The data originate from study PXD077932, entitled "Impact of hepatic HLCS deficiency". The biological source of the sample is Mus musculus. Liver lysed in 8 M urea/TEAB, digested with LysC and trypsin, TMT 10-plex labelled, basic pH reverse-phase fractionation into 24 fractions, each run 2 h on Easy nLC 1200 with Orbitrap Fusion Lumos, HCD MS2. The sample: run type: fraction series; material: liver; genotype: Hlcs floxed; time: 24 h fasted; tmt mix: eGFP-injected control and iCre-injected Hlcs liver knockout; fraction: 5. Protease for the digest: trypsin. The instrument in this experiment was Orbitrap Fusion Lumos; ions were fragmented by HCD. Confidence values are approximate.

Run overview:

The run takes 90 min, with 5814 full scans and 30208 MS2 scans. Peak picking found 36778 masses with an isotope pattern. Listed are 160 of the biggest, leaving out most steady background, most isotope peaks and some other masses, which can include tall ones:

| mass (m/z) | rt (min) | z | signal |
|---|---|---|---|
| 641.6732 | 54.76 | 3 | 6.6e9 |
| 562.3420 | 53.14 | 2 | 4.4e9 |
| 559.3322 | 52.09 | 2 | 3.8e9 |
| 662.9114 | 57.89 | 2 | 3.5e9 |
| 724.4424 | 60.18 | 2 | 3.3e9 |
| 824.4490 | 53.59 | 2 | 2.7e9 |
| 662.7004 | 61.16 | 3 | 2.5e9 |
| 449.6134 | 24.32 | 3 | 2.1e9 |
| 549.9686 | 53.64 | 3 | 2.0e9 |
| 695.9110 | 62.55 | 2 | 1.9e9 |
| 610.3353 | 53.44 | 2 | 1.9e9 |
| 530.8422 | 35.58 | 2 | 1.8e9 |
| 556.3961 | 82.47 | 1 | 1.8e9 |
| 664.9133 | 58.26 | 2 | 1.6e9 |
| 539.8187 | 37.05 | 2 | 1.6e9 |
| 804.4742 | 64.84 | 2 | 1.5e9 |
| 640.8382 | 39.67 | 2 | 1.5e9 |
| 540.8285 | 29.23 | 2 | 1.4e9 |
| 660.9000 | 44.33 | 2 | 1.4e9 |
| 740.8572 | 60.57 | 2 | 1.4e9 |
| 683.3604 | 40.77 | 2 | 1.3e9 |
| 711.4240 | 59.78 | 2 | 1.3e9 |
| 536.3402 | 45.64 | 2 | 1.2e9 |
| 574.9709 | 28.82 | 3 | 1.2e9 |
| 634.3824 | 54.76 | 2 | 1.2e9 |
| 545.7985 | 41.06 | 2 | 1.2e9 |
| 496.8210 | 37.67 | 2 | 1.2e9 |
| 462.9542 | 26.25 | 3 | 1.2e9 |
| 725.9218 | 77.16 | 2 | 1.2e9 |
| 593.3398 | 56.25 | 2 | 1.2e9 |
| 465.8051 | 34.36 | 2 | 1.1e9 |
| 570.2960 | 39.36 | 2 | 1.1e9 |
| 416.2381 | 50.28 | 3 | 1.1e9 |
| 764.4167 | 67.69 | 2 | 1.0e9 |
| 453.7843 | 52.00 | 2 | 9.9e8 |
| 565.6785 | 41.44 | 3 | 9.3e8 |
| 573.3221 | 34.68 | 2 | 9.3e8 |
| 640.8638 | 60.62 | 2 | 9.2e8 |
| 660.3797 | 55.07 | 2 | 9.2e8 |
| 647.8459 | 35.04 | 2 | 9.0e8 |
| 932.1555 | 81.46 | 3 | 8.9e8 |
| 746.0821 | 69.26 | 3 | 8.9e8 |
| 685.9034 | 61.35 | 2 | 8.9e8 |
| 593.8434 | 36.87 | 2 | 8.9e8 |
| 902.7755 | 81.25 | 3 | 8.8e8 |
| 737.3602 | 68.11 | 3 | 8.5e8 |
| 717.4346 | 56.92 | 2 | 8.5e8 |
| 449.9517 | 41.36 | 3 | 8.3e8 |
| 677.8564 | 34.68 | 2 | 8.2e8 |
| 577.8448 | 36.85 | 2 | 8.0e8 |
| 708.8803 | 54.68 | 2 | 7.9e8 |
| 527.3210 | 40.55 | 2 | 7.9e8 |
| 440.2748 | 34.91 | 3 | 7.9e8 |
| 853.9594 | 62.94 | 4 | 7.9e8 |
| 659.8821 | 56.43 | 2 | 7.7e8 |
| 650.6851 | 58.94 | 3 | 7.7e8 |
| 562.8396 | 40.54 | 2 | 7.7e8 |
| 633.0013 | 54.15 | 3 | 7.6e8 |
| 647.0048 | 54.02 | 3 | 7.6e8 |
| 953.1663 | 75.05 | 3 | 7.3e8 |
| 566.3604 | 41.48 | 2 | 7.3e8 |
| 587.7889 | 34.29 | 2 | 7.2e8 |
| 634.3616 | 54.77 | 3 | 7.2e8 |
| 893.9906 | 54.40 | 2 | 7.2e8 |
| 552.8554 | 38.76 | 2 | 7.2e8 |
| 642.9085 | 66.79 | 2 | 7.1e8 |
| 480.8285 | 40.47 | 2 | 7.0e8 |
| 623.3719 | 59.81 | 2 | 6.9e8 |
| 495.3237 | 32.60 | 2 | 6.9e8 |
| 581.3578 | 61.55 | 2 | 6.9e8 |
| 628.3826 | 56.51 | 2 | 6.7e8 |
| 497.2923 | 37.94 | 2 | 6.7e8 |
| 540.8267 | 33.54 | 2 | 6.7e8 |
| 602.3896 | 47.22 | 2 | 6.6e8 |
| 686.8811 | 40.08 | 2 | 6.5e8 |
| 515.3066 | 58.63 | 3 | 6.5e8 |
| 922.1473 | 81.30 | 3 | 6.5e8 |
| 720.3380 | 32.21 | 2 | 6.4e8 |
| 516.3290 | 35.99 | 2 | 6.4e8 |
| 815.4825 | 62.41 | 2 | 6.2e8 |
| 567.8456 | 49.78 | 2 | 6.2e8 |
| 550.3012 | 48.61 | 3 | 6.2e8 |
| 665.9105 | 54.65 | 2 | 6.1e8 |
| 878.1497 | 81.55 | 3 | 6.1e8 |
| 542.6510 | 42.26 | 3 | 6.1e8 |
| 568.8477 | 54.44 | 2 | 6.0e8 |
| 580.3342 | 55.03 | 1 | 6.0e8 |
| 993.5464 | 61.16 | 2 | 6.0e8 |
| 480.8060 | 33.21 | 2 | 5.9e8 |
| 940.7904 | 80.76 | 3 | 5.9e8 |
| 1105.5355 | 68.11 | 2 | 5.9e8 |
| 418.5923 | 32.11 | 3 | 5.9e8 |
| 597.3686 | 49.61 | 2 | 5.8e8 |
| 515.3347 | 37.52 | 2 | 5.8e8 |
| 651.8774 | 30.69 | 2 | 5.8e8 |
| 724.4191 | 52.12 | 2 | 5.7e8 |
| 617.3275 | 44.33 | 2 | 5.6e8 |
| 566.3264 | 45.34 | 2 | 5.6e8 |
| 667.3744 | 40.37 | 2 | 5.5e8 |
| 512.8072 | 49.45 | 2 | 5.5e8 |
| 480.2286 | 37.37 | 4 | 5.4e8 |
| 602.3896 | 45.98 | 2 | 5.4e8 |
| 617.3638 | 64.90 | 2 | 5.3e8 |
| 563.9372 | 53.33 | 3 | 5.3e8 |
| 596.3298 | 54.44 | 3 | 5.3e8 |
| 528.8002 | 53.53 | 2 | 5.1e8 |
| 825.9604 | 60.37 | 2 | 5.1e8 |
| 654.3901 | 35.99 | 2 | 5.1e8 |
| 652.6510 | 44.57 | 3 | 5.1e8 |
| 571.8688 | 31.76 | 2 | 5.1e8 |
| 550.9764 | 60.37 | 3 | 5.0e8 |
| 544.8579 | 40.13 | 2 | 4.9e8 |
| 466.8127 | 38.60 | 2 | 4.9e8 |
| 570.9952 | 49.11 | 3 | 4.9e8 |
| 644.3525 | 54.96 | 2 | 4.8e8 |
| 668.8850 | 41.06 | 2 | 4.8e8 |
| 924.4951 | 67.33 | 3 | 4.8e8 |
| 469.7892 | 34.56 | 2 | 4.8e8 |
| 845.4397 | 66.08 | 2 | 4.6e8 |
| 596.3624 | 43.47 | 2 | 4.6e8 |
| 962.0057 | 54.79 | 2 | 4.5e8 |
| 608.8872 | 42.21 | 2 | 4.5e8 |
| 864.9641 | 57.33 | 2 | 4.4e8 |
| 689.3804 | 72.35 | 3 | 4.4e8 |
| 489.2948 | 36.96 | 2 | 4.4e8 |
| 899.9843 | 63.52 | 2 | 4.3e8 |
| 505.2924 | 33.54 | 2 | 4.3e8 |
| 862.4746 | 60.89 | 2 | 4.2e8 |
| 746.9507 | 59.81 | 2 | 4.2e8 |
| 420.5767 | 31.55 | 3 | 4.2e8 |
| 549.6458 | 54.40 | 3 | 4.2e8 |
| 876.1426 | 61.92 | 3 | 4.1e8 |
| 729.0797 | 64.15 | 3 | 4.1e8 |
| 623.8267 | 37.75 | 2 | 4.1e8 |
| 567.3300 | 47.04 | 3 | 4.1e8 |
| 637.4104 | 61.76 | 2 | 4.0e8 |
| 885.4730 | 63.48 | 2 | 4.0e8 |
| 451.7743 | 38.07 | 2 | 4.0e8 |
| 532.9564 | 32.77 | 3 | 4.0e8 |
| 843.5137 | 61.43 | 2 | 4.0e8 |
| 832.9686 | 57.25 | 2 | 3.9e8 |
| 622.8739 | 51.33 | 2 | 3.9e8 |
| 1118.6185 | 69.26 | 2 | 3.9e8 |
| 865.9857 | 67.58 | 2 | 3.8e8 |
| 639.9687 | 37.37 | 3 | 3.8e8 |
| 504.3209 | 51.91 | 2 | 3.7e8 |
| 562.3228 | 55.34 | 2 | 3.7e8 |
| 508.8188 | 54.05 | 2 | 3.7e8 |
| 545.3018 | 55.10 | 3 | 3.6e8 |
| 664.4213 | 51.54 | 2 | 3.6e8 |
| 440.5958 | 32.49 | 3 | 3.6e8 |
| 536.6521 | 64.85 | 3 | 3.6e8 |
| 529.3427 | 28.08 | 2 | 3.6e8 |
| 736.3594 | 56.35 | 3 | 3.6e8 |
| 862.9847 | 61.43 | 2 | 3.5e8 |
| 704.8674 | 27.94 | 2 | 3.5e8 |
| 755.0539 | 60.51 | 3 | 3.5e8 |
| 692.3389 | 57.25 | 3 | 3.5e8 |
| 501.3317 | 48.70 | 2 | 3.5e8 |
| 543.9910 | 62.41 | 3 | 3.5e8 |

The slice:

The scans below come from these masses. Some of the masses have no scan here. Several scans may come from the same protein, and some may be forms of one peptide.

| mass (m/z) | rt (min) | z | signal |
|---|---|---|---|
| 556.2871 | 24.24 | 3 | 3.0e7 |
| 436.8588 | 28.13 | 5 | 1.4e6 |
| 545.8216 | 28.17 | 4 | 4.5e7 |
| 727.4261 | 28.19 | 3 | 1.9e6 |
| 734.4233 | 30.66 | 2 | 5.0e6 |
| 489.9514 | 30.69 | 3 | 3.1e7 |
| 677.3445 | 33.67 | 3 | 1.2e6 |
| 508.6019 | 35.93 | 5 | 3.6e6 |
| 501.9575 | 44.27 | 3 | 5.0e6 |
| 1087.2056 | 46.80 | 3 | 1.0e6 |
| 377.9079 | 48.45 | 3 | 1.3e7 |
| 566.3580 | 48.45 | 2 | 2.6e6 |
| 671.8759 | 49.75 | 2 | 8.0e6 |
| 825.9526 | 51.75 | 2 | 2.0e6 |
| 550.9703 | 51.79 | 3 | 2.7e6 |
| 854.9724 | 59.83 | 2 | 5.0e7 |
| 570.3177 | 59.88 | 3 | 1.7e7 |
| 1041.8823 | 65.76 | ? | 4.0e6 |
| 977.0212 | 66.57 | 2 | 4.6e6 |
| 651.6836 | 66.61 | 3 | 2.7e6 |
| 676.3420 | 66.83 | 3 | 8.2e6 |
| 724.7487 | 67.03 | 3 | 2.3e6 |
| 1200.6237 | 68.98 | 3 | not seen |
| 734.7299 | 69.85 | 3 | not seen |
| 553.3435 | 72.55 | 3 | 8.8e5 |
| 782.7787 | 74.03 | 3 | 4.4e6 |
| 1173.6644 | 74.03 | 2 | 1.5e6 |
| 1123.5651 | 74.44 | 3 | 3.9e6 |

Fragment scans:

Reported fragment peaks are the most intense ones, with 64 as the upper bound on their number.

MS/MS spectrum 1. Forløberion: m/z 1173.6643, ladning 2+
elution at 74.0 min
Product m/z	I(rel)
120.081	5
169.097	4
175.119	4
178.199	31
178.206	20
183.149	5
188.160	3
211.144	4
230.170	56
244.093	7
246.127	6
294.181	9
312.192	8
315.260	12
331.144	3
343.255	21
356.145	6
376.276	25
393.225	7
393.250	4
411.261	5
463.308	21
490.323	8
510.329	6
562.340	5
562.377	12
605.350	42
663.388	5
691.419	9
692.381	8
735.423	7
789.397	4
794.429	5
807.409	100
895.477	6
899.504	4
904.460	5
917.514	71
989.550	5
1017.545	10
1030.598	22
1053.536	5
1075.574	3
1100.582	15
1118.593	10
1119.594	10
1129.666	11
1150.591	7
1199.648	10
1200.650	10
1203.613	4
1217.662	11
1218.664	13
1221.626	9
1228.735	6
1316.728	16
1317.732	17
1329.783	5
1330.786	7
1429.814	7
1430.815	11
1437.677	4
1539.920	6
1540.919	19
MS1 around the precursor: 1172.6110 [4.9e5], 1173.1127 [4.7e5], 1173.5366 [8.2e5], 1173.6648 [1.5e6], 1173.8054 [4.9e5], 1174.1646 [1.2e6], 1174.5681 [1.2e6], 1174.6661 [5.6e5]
Match: [TMT6plex]-LFDSDPITVVLPEEVSK[TMT6plex]
Certainty: 99%
Protein: Clusterin (Clu, Q06890)
Ion assignments: imm(F) at 120.081; internal PI-CO at 183.149; internal PI at 211.144; intact tag at 230.170; internal PIT-H2O at 294.181; internal PIT at 312.192; a1 at 315.260; b1 at 343.255; internal PEE at 356.145; y1 at 376.276; internal PITV at 411.261; y2 at 463.308; b2 at 490.323; internal PITVV at 510.329; y3 at 562.377; b3 at 605.350; y4 at 691.419; b4 at 692.381; b5-H2O at 789.397; b5 at 807.409; y6-H2O at 899.504; b6 at 904.460; y6 at 917.514; a7 at 989.550; b7 at 1017.545; y7 at 1030.598; b8-H2O at 1100.582; b8 at 1118.593; b8 isotope at 1119.594; y8 at 1129.666; b9-H2O at 1199.648; b9-H2O isotope at 1200.650; b9 at 1217.662; b9 isotope at 1218.664; y9 at 1228.735; b10 at 1316.728; b10 isotope at 1317.732; y10 at 1329.783; y10 isotope at 1330.786; b11 at 1429.814; b11 isotope at 1430.815; y12 at 1539.920

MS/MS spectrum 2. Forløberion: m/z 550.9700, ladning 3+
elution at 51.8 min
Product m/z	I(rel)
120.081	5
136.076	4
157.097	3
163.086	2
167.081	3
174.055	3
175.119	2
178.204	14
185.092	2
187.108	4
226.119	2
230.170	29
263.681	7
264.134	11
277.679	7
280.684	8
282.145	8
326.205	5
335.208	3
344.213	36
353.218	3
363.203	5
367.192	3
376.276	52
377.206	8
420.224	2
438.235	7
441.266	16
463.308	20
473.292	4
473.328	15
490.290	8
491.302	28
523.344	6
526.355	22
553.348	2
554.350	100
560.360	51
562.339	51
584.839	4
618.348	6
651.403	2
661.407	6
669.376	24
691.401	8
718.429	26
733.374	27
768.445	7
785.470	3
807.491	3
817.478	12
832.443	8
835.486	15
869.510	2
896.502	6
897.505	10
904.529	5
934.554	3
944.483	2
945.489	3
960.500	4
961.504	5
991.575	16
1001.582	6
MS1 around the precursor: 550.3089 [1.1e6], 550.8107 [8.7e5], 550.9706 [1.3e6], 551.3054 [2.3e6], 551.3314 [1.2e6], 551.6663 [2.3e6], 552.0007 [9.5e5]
Match: [TMT6plex]-M[Oxidation]LQDVQMPSK[TMT6plex]
Certainty: 99%
Protein: Dipeptidyl peptidase 4 (Dpp4, P28843)
Ion assignments: intact tag at 230.170; y3++ at 280.684; y1 at 376.276; b1 at 377.206; y2 at 463.308; b2 at 490.290; y3 at 560.360; b3 at 618.348; b4-CH4SO at 669.376; y4 at 691.401; b4 at 733.374; b5-CH4SO at 768.445; b5 at 832.443; b6-CH4SO at 896.502; b6 at 960.500
Probable co-eluting peptide: [TMT6plex]-NPLPPSVGVADK[TMT6plex] (3+, m/z 551.33): b2 at 441.266; y2 at 491.302; b3 at 554.350; y3 at 562.339; b4 at 651.403; y4 at 661.407; y5 at 718.429; b6 at 835.486; y7 at 904.529; b7 at 934.554; b8 at 991.575; y8 at 1001.582

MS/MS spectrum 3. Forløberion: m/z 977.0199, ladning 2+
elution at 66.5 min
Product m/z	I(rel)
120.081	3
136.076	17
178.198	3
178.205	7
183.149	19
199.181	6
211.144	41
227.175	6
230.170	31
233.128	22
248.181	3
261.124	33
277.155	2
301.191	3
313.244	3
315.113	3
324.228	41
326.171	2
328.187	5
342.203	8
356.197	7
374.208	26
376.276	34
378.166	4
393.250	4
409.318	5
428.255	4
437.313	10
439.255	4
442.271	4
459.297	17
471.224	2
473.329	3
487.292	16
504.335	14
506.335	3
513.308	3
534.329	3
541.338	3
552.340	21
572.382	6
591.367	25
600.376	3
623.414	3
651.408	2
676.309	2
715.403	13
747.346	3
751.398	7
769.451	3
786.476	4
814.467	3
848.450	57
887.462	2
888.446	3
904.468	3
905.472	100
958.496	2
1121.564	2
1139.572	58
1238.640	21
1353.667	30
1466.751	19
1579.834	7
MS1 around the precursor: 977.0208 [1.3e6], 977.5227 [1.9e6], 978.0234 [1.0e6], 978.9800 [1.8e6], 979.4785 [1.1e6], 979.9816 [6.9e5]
Match: YPLLLDVYAGPC[Carbamidomethyl]SQK[TMT6plex]
Certainty: 99%
Protein: Dipeptidyl peptidase 4 (Dpp4, P28843)
Ion assignments: imm(Y) at 136.076; internal PL-CO at 183.149; internal LL-CO at 199.181; internal PL at 211.144; internal LL at 227.175; intact tag at 230.170; a2 at 233.128; b2 at 261.124; internal GPC[Carbamidomethyl] at 315.113; internal PLL at 324.228; internal LDV at 328.187; internal LLD at 342.203; b3-H2O at 356.197; b3 at 374.208; y1 at 376.276; internal DVY at 378.166; internal PLLL at 437.313; a4 at 459.297; b4 at 487.292; y2 at 504.335; internal PLLLD at 552.340; a5 at 572.382; y3 at 591.367; b5 at 600.376; internal PLLLDV at 651.408; b6 at 715.403; y4 at 751.398; a7 at 786.476; b7 at 814.467; y5 at 848.450; y6-H2O at 887.462; y6-NH3 at 888.446; y6 at 905.472; y7-H2O at 958.496; y8-H2O at 1121.564; y8 at 1139.572; y9 at 1238.640; y10 at 1353.667; y11 at 1466.751; y12 at 1579.834

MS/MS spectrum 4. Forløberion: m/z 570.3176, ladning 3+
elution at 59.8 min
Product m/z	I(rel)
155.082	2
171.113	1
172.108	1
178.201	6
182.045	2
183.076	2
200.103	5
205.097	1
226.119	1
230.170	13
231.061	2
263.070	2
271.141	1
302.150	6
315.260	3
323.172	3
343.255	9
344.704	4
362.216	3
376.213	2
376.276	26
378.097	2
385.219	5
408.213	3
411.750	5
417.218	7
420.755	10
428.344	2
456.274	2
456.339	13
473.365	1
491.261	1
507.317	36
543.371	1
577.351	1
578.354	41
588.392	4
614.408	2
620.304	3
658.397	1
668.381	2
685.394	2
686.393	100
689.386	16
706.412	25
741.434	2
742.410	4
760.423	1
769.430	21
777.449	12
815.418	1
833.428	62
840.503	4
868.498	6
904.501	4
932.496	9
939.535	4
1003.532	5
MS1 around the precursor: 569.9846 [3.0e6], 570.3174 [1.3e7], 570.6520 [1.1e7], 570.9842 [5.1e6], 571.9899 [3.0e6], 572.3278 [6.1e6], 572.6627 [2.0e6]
Match: [TMT6plex]-LIDDM[Oxidation]VAQAMK[TMT6plex]
Certainty: 99%
Protein: Isocitrate dehydrogenase [NADP] cytoplasmic (Idh1, O88844)
Ion assignments: internal VA at 171.113; internal AQ-CO at 172.108; internal AQ at 200.103; intact tag at 230.170; internal DD at 231.061; internal DM[Oxidation] at 263.070; internal AQA at 271.141; a1 at 315.260; b1 at 343.255; y1 at 376.276; internal DDM[Oxidation] at 378.097; a2 at 428.344; b2 at 456.339; y2 at 507.317; a3 at 543.371; y3 at 578.354; a4 at 658.397; b4-H2O at 668.381; b4 at 686.393; y4-NH3 at 689.386; y4 at 706.412; y5-NH3 at 760.423; b5-CH4SO at 769.430; y5 at 777.449; b5-H2O at 815.418; b5 at 833.428; b6-CH4SO at 868.498; a6 at 904.501; b6 at 932.496; b7-CH4SO at 939.535; b7 at 1003.532

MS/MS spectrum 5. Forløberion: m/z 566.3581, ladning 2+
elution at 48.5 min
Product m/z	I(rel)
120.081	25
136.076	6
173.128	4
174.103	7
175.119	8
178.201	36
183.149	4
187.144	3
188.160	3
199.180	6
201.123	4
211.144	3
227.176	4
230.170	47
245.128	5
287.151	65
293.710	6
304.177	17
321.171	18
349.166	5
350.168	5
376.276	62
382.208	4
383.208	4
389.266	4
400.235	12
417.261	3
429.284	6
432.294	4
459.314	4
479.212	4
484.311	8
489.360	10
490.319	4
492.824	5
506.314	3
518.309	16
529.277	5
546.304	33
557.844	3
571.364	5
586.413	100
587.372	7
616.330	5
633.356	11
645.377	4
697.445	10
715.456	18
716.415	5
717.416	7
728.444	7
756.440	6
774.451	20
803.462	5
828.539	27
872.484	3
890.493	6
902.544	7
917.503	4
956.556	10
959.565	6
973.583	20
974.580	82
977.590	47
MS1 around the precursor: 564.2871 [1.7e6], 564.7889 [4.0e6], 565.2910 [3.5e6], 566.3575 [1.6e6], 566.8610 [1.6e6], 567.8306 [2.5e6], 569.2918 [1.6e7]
Match: FRLEPLK[TMT6plex]
Certainty: 99%
Protein: Apolipoprotein B-100 (Apob, E9Q414)
Ion assignments: imm(F) at 120.081; internal PL-CO at 183.149; internal PL at 211.144; intact tag at 230.170; b2-NH3 at 287.151; b2 at 304.177; y1 at 376.276; a3 at 389.266; b3-NH3 at 400.235; b3 at 417.261; y6-NH3++ at 484.311; y2 at 489.360; y6++ at 492.824; a4 at 518.309; b4-NH3 at 529.277; b4 at 546.304; precursor-NH3++ at 557.844; y3 at 586.413; y4-H2O at 697.445; y4 at 715.456; a6 at 728.444; b6 at 756.440; y5 at 828.539

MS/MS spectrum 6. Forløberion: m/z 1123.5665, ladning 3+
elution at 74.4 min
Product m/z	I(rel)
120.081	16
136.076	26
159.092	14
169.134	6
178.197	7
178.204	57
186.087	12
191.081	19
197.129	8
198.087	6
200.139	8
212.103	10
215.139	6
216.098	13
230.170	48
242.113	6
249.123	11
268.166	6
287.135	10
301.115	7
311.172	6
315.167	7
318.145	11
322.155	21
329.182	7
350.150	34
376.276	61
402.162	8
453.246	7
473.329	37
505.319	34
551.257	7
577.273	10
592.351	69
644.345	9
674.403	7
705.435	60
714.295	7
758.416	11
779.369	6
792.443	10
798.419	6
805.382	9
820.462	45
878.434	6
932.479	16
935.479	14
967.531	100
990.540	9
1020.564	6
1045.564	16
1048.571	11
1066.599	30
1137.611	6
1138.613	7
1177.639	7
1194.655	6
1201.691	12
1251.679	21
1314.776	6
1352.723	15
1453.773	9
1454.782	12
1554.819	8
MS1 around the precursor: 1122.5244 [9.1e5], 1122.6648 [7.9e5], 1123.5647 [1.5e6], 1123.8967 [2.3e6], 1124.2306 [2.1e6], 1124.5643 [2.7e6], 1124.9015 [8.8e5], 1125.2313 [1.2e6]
Match: YWVNTLSSSSLLTNADYTTGQVFDLSEK[TMT6plex]
Certainty: 90%
Protein: COP9 signalosome complex subunit 5 (Cops5, O35864)
Ion assignments: imm(F) at 120.081; imm(Y) at 136.076; imm(W) at 159.092; internal NA at 186.087; internal TL-H2O at 197.129; internal NT-H2O at 198.087; internal TL at 215.139; internal NT at 216.098; intact tag at 230.170; internal TNA at 287.135; internal NAD at 301.115; internal NTL-H2O at 311.172; internal VNT at 315.167; a2 at 322.155; internal NTL at 329.182; b2 at 350.150; y1 at 376.276; internal TNAD at 402.162; y2 at 505.319; y3 at 592.351; y4 at 705.435; y5 at 820.462; y6 at 967.531; y7 at 1066.599; y8-NH3 at 1177.639; y8 at 1194.655; y9 at 1251.679; y10 at 1352.723; y11 at 1453.773; y11 isotope at 1454.782

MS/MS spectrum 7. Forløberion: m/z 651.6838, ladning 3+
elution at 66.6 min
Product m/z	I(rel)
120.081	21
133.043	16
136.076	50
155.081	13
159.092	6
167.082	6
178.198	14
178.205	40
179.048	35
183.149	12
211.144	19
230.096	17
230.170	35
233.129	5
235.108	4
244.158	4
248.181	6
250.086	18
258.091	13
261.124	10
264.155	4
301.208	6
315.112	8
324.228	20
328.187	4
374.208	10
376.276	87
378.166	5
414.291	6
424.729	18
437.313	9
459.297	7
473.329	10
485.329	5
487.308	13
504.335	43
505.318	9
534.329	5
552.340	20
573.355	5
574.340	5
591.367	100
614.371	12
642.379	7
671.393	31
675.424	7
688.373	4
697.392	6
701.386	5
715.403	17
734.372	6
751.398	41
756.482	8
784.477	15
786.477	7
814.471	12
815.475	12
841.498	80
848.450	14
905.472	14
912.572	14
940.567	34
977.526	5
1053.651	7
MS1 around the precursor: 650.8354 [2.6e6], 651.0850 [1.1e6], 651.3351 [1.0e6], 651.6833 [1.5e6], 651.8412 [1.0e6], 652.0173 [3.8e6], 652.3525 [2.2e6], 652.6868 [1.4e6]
Same neutral mass as scan 3, in a different charge state and at about the same time. Recurring here: that scan's b6, b7, y1, y2, y3, y4, y5 and y6.
Match: YPLLLDVYAGPC[Carbamidomethyl]SQK[TMT6plex]
Certainty: 99%
Protein: Dipeptidyl peptidase 4 (Dpp4, P28843)
Ion assignments: imm(C(cam)) at 133.043; imm(Y) at 136.076; internal GP at 155.081; internal PL-CO at 183.149; internal PL at 211.144; internal PC[Carbamidomethyl]-CO at 230.096; intact tag at 230.170; a2 at 233.129; internal YA at 235.108; y2-NH3++ at 244.158; internal PC[Carbamidomethyl] at 258.091; b2 at 261.124; internal GPC[Carbamidomethyl] at 315.112; internal PLL at 324.228; internal LDV at 328.187; b3 at 374.208; y1 at 376.276; internal DVY at 378.166; y5++ at 424.729; internal PLLL at 437.313; y2-NH3 at 487.308; y2 at 504.335; internal PLLLD at 552.340; y3-H2O at 573.355; y3-NH3 at 574.340; y3 at 591.367; b6-H2O at 697.392; b6 at 715.403; y4-NH3 at 734.372; y4 at 751.398; a7 at 786.477; b7 at 814.471; b7 isotope at 815.475; y5 at 848.450; y6 at 905.472; b8 at 977.526

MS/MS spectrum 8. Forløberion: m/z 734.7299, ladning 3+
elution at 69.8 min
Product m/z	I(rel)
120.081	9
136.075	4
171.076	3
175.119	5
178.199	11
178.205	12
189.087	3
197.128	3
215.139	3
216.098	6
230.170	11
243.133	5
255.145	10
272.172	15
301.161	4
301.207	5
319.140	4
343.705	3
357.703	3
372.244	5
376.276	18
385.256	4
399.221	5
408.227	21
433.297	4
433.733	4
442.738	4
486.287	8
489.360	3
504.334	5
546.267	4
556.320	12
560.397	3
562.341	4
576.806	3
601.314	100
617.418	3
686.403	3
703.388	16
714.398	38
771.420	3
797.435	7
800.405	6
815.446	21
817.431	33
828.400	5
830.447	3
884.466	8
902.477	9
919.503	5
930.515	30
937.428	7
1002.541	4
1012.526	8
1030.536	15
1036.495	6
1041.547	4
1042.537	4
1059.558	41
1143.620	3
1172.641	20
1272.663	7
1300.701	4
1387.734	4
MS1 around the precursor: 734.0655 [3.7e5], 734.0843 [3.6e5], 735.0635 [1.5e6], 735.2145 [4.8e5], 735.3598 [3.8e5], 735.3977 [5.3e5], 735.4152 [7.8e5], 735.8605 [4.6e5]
Match: [TMT6plex]-AANDITSQLEINFGNLPR
Certainty: 99%
Protein: Intracellular hyaluronan-binding protein 4 (Habp4, Q9JKS5)
Ion assignments: imm(F) at 120.081; internal TS-H2O at 171.076; y1 at 175.119; internal TS at 189.087; internal IT-H2O at 197.128; internal IT at 215.139; internal SQ at 216.098; intact tag at 230.170; internal LE at 243.133; y2-NH3 at 255.145; y2 at 272.172; b1 at 301.207; internal NFG at 319.140; b2 at 372.244; y3 at 385.256; b3 at 486.287; y5 at 556.320; b4 at 601.314; a5 at 686.403; y6 at 703.388; b5 at 714.398; b6-H2O at 797.435; y7-NH3 at 800.405; b6 at 815.446; y7 at 817.431; b7-H2O at 884.466; b7 at 902.477; y8 at 930.515; a8 at 1002.541; b8-H2O at 1012.526; b8 at 1030.536; y9-H2O at 1041.547; y9-NH3 at 1042.537; y9 at 1059.558; b9 at 1143.620; y10 at 1172.641; b10 at 1272.663; y11 at 1300.701; y12 at 1387.734

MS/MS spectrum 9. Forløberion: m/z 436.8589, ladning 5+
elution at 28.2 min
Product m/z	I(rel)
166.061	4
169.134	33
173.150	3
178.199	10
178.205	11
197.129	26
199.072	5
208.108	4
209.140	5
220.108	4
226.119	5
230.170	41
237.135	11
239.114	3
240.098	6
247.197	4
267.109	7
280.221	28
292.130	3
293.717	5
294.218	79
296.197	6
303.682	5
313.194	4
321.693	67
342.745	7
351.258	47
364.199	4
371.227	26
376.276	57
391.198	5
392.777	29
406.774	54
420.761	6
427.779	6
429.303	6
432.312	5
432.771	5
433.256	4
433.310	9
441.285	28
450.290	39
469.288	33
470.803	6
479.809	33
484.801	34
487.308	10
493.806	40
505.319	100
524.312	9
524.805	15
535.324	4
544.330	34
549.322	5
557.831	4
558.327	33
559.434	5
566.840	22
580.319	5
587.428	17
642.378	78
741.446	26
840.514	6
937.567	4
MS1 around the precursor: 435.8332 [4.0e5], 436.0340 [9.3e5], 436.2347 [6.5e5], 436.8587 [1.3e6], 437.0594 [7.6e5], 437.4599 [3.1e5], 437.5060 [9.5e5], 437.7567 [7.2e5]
Match: [TMT6plex]-K[TMT6plex]PQSSEQPVVHEK[TMT6plex]
Certainty: 99%
Protein: Calpastatin (Cast, P51125)
Ion assignments: internal PV-CO at 169.134; internal PV at 197.129; internal VH-CO at 209.140; internal PQ at 226.119; intact tag at 230.170; internal VH at 237.135; internal HE-CO at 239.114; internal HE at 267.109; b1++ at 294.218; internal PVV at 296.197; y6+++ at 313.194; y3++ at 321.693; b2++ at 342.745; y4++ at 371.227; y1 at 376.276; b3++ at 406.774; y5++ at 420.761; precursor-H2O^5 at 433.256; b4-H2O++ at 441.285; b4++ at 450.290; y6++ at 469.288; b5-H2O++ at 484.801; y2-H2O at 487.308; b5++ at 493.806; y2 at 505.319; y7-H2O++ at 524.312; y7-NH3++ at 524.805; b6-H2O++ at 549.322; b6++ at 558.327; a1 at 559.434; b1 at 587.428; y3 at 642.378; y4 at 741.446; y5 at 840.514; y6 at 937.567

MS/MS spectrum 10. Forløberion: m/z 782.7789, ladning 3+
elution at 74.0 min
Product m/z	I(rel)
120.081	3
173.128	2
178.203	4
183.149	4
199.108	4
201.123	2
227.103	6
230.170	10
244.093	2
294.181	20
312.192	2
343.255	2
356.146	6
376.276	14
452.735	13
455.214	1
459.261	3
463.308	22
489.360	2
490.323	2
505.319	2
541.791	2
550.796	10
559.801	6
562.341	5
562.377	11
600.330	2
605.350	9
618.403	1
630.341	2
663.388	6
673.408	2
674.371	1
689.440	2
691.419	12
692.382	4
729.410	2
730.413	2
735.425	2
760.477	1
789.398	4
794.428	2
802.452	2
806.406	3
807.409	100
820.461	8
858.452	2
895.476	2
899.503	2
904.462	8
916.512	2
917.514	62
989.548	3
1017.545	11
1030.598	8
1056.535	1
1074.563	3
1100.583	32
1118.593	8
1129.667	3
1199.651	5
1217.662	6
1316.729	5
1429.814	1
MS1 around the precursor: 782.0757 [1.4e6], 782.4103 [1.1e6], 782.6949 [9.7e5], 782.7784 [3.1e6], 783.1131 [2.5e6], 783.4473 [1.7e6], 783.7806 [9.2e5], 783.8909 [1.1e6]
Same neutral mass as scan 1, at another charge and at about the same time. The peaks in common include scan 1's b11, y1, y2, y3, y4, y6, y7 and y8.
Match: [TMT6plex]-LFDSDPITVVLPEEVSK[TMT6plex]
Certainty: 99%
Protein: Clusterin (Clu, Q06890)
Ion assignments: imm(F) at 120.081; internal TV-CO at 173.128; internal PE-CO at 199.108; internal TV at 201.123; internal PE at 227.103; intact tag at 230.170; internal PIT-H2O at 294.181; internal PIT at 312.192; b1 at 343.255; internal PEE at 356.146; y1 at 376.276; internal PEEV at 455.214; y6++ at 459.261; y2 at 463.308; b2 at 490.323; y3 at 562.377; b3 at 605.350; y4-H2O at 673.408; b4-H2O at 674.371; y4 at 691.419; b4 at 692.382; b5-H2O at 789.398; y5-H2O at 802.452; b5 at 807.409; y5 at 820.461; y6-H2O at 899.503; b6 at 904.462; y6 at 917.514; a7 at 989.548; b7 at 1017.545; y7 at 1030.598; b8-H2O at 1100.583; b8 at 1118.593; y8 at 1129.667; b9-H2O at 1199.651; b9 at 1217.662; b10 at 1316.729; b11 at 1429.814
Probable co-eluting peptide: [TMT6plex]-NATNVEQSFMTMAAEIK[TMT6plex] (3+, m/z 781.74): y2 at 489.360; y3 at 618.403; b4 at 630.341; y4 at 689.440; b5 at 729.410; y5 at 760.477; b6 at 858.452

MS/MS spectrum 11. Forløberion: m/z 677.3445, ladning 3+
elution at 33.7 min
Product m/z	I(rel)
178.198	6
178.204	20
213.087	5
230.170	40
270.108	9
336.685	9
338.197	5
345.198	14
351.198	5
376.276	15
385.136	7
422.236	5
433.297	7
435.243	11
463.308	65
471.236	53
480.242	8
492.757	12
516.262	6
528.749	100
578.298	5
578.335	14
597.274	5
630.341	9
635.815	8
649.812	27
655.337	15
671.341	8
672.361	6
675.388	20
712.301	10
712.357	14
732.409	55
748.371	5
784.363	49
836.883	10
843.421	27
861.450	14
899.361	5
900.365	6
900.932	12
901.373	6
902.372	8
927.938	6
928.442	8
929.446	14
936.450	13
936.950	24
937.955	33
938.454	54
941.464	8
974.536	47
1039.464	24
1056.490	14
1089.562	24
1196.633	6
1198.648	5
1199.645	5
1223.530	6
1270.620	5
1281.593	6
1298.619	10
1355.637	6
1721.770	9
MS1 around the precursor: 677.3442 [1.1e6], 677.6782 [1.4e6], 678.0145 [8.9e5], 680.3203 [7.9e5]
Match: [TMT6plex]-DGGGRGPDDLEGPDSK[TMT6plex]
Certainty: 99%
Protein: Protein PRRC2A (Prrc2a, Q7TSC1)
Ion assignments: internal PD at 213.087; intact tag at 230.170; internal GPD at 270.108; b5++ at 336.685; y4++ at 338.197; b1 at 345.198; y1 at 376.276; internal GPDD at 385.136; y2 at 463.308; b8++ at 471.236; b4 at 516.262; b9++ at 528.749; y3 at 578.335; b11++ at 649.812; b5-NH3 at 655.337; precursor-H2O+++ at 671.341; b5 at 672.361; y4 at 675.388; b6-NH3 at 712.357; y5 at 732.409; b14++ at 784.363; y15++ at 843.421; y6 at 861.450; b8 at 941.464; y7 at 974.536; b9-NH3 at 1039.464; b9 at 1056.490; y8 at 1089.562; a11 at 1270.620; b11-NH3 at 1281.593; b11 at 1298.619; b12 at 1355.637

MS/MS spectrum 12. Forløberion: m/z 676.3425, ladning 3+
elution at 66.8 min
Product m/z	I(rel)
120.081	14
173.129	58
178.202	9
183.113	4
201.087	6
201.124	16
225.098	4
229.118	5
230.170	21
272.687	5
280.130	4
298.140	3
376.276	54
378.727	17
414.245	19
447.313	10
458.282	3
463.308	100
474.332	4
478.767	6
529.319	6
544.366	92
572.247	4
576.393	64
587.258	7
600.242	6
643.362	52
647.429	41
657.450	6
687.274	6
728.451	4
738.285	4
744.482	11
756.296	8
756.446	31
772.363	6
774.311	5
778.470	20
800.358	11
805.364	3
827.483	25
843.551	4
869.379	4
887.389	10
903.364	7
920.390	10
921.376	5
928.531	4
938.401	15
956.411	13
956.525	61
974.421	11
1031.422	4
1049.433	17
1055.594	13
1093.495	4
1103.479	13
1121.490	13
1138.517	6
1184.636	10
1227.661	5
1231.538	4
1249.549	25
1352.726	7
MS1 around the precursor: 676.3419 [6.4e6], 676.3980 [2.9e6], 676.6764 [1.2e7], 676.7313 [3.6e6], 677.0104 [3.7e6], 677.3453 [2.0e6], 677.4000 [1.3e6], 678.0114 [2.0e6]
Match: SIEDFAHSSFQMALSK[TMT6plex]
Certainty: 99%
Protein: Isocitrate dehydrogenase [NADP] cytoplasmic (Idh1, O88844)
Ion assignments: imm(F) at 120.081; a2 at 173.129; b2-H2O at 183.113; b2 at 201.124; internal HS at 225.098; intact tag at 230.170; y1 at 376.276; y2 at 463.308; y3 at 576.393; y4 at 647.429; a7 at 772.363; y5 at 778.470; b7 at 800.358; b8-H2O at 869.379; b8 at 887.389; b9-H2O at 956.411; b9 at 974.421; a10 at 1093.495; b10-H2O at 1103.479; b10 at 1121.490; y9 at 1227.661; b11-H2O at 1231.538; b11 at 1249.549

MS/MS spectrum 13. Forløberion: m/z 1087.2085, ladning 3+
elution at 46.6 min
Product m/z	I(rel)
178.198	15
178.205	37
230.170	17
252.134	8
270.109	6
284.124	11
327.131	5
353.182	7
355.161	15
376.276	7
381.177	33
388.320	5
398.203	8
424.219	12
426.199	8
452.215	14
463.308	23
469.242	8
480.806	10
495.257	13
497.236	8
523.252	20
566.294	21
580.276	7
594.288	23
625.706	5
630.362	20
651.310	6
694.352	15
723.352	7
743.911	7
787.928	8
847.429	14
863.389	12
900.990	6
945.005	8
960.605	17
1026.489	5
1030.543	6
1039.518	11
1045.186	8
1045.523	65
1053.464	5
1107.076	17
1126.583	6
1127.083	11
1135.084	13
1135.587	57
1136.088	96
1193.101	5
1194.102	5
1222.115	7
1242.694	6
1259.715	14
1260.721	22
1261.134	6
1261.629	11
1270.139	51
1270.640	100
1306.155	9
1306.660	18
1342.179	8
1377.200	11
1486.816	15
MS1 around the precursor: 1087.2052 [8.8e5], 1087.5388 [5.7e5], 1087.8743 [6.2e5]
Match: GAPPGEAAAPGDGPGGGGSGGLSPEPSDRELVSK[TMT6plex]
Certainty: 60%
Protein: Starch-binding domain-containing protein 1 (Stbd1, Q8C7E7), if the peptide is right
Ion assignments: intact tag at 230.170; y1 at 376.276; y2 at 463.308; y6++ at 480.806; b7 at 580.276; y9++ at 630.362; b8 at 651.310; y6 at 960.605; y22++ at 1135.084; y9-NH3 at 1242.694; y9 at 1259.715; y9 isotope at 1260.721; y25-NH3++ at 1261.134; y25-NH3++ isotope at 1261.629

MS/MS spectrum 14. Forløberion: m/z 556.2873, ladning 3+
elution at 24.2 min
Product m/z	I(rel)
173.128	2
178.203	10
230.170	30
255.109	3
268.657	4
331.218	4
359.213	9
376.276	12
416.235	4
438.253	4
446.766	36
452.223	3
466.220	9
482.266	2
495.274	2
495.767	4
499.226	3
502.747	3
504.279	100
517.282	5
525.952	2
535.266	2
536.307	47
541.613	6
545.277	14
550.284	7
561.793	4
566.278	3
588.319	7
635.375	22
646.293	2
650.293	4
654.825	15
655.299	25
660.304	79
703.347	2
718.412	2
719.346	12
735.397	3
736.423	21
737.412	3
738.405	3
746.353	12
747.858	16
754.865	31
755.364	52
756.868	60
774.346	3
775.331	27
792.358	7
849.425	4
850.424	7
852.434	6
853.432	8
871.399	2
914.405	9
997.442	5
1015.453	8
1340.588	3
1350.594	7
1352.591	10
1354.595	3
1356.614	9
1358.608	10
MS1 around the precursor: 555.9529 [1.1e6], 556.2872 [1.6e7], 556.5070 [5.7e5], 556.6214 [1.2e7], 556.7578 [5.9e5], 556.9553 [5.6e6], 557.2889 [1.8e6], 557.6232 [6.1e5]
Match: [TMT6plex]-EGEDDRTVC[Carbamidomethyl]K[TMT6plex]
Certainty: 99%
Protein: Clusterin (Clu, Q06890)
Ion assignments: intact tag at 230.170; y2++ at 268.657; a1 at 331.218; b1 at 359.213; y1 at 376.276; b2 at 416.235; y5-NH3++ at 438.253; y5++ at 446.766; b6++ at 466.220; y6-H2O++ at 495.274; y6-NH3++ at 495.767; y6++ at 504.279; a3 at 517.282; y2 at 536.307; b3 at 545.277; precursor-H2O+++ at 550.284; y7++ at 561.793; b8++ at 566.278; y3 at 635.375; b9++ at 646.293; y9++ at 654.825; b4 at 660.304; y4-H2O at 718.412; y4 at 736.423; b5 at 775.331; b6-NH3 at 914.405; b7-NH3 at 1015.453

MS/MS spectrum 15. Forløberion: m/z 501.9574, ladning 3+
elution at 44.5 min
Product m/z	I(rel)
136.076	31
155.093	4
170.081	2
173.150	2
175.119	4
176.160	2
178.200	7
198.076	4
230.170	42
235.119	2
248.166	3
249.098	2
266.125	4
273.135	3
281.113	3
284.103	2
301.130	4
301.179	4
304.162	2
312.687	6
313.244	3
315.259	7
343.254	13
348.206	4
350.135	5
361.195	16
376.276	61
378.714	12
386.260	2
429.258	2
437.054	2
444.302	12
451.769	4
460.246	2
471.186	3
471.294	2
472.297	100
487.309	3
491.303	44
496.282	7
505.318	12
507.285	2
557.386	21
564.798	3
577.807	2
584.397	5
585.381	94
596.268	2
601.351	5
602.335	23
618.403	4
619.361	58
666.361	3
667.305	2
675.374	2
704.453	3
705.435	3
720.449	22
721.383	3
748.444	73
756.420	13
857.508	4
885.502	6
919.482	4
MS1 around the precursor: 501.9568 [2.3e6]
Match: [TMT6plex]-LEIYHQDK[TMT6plex]
Certainty: 99%
Protein: Testis-expressed protein 264 homolog (Tex264, E9Q137)
Ion assignments: imm(Y) at 136.076; intact tag at 230.170; internal HQ at 266.125; internal YH-CO at 273.135; internal YH at 301.130; y3-H2O++ at 301.179; a1 at 315.259; b1 at 343.254; y1 at 376.276; y4++ at 378.714; a2 at 444.302; y5++ at 460.246; b2 at 472.297; y2 at 491.303; precursor-NH3+++ at 496.282; b6++ at 507.285; a3 at 557.386; b7++ at 564.798; b3 at 585.381; y3-H2O at 601.351; y3-NH3 at 602.335; y3 at 619.361; a4 at 720.449; b4 at 748.444; y4 at 756.420; a5 at 857.508; b5 at 885.502; y5 at 919.482

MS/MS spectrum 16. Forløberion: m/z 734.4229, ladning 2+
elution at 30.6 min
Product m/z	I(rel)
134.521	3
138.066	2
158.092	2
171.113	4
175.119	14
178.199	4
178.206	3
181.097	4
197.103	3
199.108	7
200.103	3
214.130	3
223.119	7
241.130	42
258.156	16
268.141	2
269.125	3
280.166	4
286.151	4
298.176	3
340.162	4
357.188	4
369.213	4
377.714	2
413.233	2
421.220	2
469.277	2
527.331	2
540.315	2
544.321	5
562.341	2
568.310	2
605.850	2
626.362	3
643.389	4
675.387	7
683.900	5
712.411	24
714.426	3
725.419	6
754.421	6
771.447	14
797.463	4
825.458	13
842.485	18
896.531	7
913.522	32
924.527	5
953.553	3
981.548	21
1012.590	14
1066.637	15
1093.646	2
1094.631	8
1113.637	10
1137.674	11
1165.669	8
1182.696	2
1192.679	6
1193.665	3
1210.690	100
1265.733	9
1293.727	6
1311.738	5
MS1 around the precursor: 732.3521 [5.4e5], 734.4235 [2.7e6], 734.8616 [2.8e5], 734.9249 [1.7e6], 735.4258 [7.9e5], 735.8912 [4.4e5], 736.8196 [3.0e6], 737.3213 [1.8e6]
Match: TRPTVAAGAVGLAQR
Certainty: 99%
Protein: Medium-chain specific acyl-CoA dehydrogenase, mitochondrial (Acadm, P45952)
Ion assignments: y1-NH3 at 158.092; internal VA at 171.113; y1 at 175.119; internal PT-H2O at 181.097; internal PT at 199.108; internal AQ at 200.103; b2-NH3 at 241.130; b2 at 258.156; internal PTV-H2O at 280.166; y2-NH3 at 286.151; internal PTV at 298.176; y3-NH3 at 357.188; internal PTVA at 369.213; b8++ at 377.714; b9++ at 413.233; y5 at 544.321; y13++ at 605.850; b6 at 626.362; y6 at 643.389; y14-NH3++ at 675.387; y14++ at 683.900; y7 at 714.426; precursor-H2O++ at 725.419; b8 at 754.421; y8 at 771.447; a9 at 797.463; b9 at 825.458; y9 at 842.485; a10 at 896.531; y10 at 913.522; b10 at 924.527; a11 at 953.553; b11 at 981.548; y11 at 1012.590; a12 at 1066.637; b12 at 1094.631; y12 at 1113.637; a13 at 1137.674; b13 at 1165.669; y13-H2O at 1192.679; y13-NH3 at 1193.665; y13 at 1210.690; a14 at 1265.733; b14 at 1293.727

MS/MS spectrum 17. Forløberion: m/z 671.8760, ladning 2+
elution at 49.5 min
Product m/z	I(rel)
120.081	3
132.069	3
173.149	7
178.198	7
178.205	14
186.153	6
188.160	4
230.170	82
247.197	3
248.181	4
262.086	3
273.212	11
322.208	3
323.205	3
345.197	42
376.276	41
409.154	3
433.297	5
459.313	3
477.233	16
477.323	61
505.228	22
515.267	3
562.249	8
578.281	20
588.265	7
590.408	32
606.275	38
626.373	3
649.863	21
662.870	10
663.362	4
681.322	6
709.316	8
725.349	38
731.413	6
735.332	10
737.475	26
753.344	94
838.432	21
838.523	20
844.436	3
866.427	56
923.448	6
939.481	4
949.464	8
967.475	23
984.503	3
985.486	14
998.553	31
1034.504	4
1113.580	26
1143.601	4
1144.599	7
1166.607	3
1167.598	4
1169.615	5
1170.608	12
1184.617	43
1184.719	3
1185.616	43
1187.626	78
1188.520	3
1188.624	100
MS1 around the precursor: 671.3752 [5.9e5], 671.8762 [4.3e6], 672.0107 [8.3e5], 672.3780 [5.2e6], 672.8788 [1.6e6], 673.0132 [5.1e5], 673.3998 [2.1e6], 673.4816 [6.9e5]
Match: [TMT6plex]-DC[Carbamidomethyl]TFITK[TMT6plex]
Certainty: 99%
Protein: Dipeptidyl peptidase 4 (Dpp4, P28843)
Ion assignments: imm(F) at 120.081; intact tag at 230.170; internal C[Carbamidomethyl]T at 262.086; b1 at 345.197; y1 at 376.276; internal C[Carbamidomethyl]TF at 409.154; y2-H2O at 459.313; a2 at 477.233; y2 at 477.323; b2 at 505.228; a3 at 578.281; b3-H2O at 588.265; y3 at 590.408; b3 at 606.275; precursor-H2O++ at 662.870; precursor-NH3++ at 663.362; a4 at 725.349; b4-H2O at 735.332; y4 at 737.475; b4 at 753.344; a5 at 838.432; y5 at 838.523; b5 at 866.427; a6 at 939.481; b6-H2O at 949.464; b6 at 967.475; y6 at 998.553

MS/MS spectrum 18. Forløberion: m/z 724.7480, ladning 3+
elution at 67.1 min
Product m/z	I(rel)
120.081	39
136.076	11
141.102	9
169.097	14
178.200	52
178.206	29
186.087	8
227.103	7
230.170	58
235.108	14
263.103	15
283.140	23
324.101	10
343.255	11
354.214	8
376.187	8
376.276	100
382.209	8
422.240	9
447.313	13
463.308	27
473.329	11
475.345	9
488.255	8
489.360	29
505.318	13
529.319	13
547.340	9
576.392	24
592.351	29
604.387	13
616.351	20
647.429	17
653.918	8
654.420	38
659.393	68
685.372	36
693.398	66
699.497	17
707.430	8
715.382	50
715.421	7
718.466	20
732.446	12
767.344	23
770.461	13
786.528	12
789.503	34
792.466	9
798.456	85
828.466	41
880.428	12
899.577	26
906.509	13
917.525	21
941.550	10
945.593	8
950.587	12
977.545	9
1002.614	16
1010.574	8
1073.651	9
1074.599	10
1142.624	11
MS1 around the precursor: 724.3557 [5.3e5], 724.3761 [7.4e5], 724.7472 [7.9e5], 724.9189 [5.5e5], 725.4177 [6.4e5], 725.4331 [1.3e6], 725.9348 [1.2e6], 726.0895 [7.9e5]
Match: [TMT6plex]-EELNILSNIGQQDIK[TMT6plex]
Certainty: 99%
Protein: Apolipoprotein B-100 (Apob, E9Q414)
Ion assignments: intact tag at 230.170; y1 at 376.276; y5-NH3++ at 422.240; b2 at 488.255; y2 at 489.360; y3 at 604.387; y9++ at 616.351; b4 at 715.382; y4-NH3 at 715.421; y4 at 732.446; b5 at 828.466; y6 at 917.525; b6 at 941.550; b7-H2O at 1010.574; b8 at 1142.624

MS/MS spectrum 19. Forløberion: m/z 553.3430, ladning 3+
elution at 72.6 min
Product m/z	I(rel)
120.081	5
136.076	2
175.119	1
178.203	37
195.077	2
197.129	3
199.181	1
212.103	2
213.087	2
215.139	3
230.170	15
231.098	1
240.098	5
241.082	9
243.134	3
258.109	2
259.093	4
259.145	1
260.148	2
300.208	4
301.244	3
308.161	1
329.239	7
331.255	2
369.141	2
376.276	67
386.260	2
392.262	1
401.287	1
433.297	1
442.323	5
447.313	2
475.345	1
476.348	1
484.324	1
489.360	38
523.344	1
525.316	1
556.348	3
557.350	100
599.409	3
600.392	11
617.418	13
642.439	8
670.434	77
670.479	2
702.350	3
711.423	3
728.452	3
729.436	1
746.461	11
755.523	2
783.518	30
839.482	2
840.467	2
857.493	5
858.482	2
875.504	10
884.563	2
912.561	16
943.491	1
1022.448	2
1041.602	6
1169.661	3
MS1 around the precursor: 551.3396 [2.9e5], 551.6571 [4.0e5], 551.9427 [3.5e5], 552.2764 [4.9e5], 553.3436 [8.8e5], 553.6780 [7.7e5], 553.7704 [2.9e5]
Match: [TMT6plex]-VLDIIEEQIK[TMT6plex]
Certainty: 99%
Protein: Apolipoprotein B-100 (Apob, E9Q414)
Ion assignments: internal IE-CO at 215.139; intact tag at 230.170; internal EE-CO at 231.098; internal EQ-H2O at 240.098; internal EE-H2O at 241.082; internal IE at 243.134; internal EQ at 258.109; internal EE at 259.093; a1 at 301.244; b1 at 329.239; y1 at 376.276; b2 at 442.323; y2 at 489.360; b3 at 557.350; y3-H2O at 599.409; y3-NH3 at 600.392; y3 at 617.418; a4 at 642.439; b4 at 670.434; y4-H2O at 728.452; y4-NH3 at 729.436; y4 at 746.461; a5 at 755.523; b5 at 783.518; y5-H2O at 857.493; y5-NH3 at 858.482; y5 at 875.504; a6 at 884.563; b6 at 912.561; b7 at 1041.602; b8 at 1169.661

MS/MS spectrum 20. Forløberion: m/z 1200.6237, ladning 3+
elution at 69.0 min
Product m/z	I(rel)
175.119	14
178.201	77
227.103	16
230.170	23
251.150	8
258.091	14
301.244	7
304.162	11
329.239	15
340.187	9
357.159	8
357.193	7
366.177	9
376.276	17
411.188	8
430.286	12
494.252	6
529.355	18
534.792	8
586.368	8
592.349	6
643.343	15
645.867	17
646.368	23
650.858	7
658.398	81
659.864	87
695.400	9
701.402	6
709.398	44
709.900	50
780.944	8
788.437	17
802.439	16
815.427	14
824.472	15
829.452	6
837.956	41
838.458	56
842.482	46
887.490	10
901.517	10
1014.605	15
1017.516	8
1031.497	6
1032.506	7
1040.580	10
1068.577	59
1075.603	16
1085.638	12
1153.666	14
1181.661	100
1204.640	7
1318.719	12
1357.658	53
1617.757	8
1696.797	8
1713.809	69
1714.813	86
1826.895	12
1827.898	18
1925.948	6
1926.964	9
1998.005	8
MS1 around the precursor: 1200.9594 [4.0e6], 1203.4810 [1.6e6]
Match: [TMT6plex]-VTVEPSPELHVWAVLPC[Carbamidomethyl]VPQTSETAPLEER
Certainty: 99%
Protein: Iron-sulfur cluster assembly factor IBA57, mitochondrial (Iba57, Q8CAK1)
Ion assignments: y1 at 175.119; internal EP at 227.103; intact tag at 230.170; internal LH at 251.150; internal PC[Carbamidomethyl] at 258.091; a1 at 301.244; y2 at 304.162; b1 at 329.239; internal PEL at 340.187; internal PC[Carbamidomethyl]V at 357.159; internal VWA at 357.193; internal EPSP at 411.188; b2 at 430.286; internal HVWA at 494.252; b3 at 529.355; y5 at 643.343; b10-H2O++ at 650.858; b4 at 658.398; b10++ at 659.864; b11++ at 709.398; b11++ isotope at 709.900; b12++ at 802.439; y7 at 815.427; b6-H2O at 824.472; b13++ at 837.956; b13++ isotope at 838.458; b6 at 842.482; b14++ at 887.490; y9 at 1031.497; y9 isotope at 1032.506; a8 at 1040.580; b8 at 1068.577; a9 at 1153.666; b9 at 1181.661; b10 at 1318.719; y12 at 1357.658; y15-NH3 at 1696.797; y15 at 1713.809; y15 isotope at 1714.813; y16 at 1826.895; y16 isotope at 1827.898; y17 at 1925.948; y17 isotope at 1926.964

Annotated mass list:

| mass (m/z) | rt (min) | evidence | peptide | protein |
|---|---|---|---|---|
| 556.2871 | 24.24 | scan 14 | [TMT6plex]-EGEDDRTVC[Carbamidomethyl]K[TMT6plex] | Clu |
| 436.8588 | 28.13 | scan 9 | [TMT6plex]-K[TMT6plex]PQSSEQPVVHEK[TMT6plex] | Cast |
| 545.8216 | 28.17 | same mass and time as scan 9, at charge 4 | [TMT6plex]-K[TMT6plex]PQSSEQPVVHEK[TMT6plex] | Cast |
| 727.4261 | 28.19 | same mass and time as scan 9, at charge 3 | [TMT6plex]-K[TMT6plex]PQSSEQPVVHEK[TMT6plex] | Cast |
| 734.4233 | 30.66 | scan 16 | TRPTVAAGAVGLAQR | Acadm |
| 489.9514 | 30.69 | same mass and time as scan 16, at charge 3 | TRPTVAAGAVGLAQR | Acadm |
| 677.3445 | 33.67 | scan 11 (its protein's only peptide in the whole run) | [TMT6plex]-DGGGRGPDDLEGPDSK[TMT6plex] | Prrc2a (rests on one peptide) |
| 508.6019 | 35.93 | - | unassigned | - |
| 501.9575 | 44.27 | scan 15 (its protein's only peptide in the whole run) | [TMT6plex]-LEIYHQDK[TMT6plex] | Tex264 (rests on one peptide) |
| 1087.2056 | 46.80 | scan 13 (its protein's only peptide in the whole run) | GAPPGEAAAPGDGPGGGGSGGLSPEPSDRELVSK[TMT6plex] (uncertain) | Stbd1, if the peptide is right (rests on one peptide) |
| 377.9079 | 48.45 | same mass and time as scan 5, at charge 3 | FRLEPLK[TMT6plex] | Apob |
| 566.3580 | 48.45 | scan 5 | FRLEPLK[TMT6plex] | Apob |
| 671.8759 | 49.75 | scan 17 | [TMT6plex]-DC[Carbamidomethyl]TFITK[TMT6plex] | Dpp4 |
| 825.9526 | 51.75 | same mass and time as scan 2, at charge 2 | [TMT6plex]-M[Oxidation]LQDVQMPSK[TMT6plex] | Dpp4 |
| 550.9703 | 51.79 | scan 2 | [TMT6plex]-M[Oxidation]LQDVQMPSK[TMT6plex] | Dpp4 |
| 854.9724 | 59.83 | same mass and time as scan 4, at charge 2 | [TMT6plex]-LIDDM[Oxidation]VAQAMK[TMT6plex] | Idh1 |
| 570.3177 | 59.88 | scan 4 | [TMT6plex]-LIDDM[Oxidation]VAQAMK[TMT6plex] | Idh1 |
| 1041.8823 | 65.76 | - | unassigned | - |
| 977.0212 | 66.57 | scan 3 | YPLLLDVYAGPC[Carbamidomethyl]SQK[TMT6plex] | Dpp4 |
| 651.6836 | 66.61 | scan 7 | YPLLLDVYAGPC[Carbamidomethyl]SQK[TMT6plex] | Dpp4 |
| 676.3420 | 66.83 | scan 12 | SIEDFAHSSFQMALSK[TMT6plex] | Idh1 |
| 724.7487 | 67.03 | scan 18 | [TMT6plex]-EELNILSNIGQQDIK[TMT6plex] | Apob |
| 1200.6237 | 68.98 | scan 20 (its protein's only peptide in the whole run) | [TMT6plex]-VTVEPSPELHVWAVLPC[Carbamidomethyl]VPQTSETAPLEER | Iba57 (rests on one peptide) |
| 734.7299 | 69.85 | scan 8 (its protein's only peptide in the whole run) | [TMT6plex]-AANDITSQLEINFGNLPR | Habp4 (rests on one peptide) |
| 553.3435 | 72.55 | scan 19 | [TMT6plex]-VLDIIEEQIK[TMT6plex] | Apob |
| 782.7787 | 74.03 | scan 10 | [TMT6plex]-LFDSDPITVVLPEEVSK[TMT6plex] | Clu |
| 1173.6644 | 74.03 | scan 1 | [TMT6plex]-LFDSDPITVVLPEEVSK[TMT6plex] | Clu |
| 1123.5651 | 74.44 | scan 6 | YWVNTLSSSSLLTNADYTTGQVFDLSEK[TMT6plex] | Cops5 |

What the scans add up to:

- Scans 1, 10 and 14: 2 peptides of Clusterin (Clu, Q06890). These scans cover residues 276-285 and 408-424 of its 448 residues.
- Scans 2, 3, 7 and 17: 3 peptides of Dipeptidyl peptidase 4 (Dpp4, P28843). These scans cover residues 387-393, 497-506 and 534-548 of its 760 residues.
- Scans 4 and 12: 2 peptides of Isocitrate dehydrogenase [NADP] cytoplasmic (Idh1, O88844). These scans cover residues 188-203 and 250-260 of its 414 residues.
- Scans 5, 18 and 19: 3 peptides of Apolipoprotein B-100 (Apob, E9Q414). These scans cover residues 1814-1820, 4221-4235 and 4250-4259 of its 4505 residues.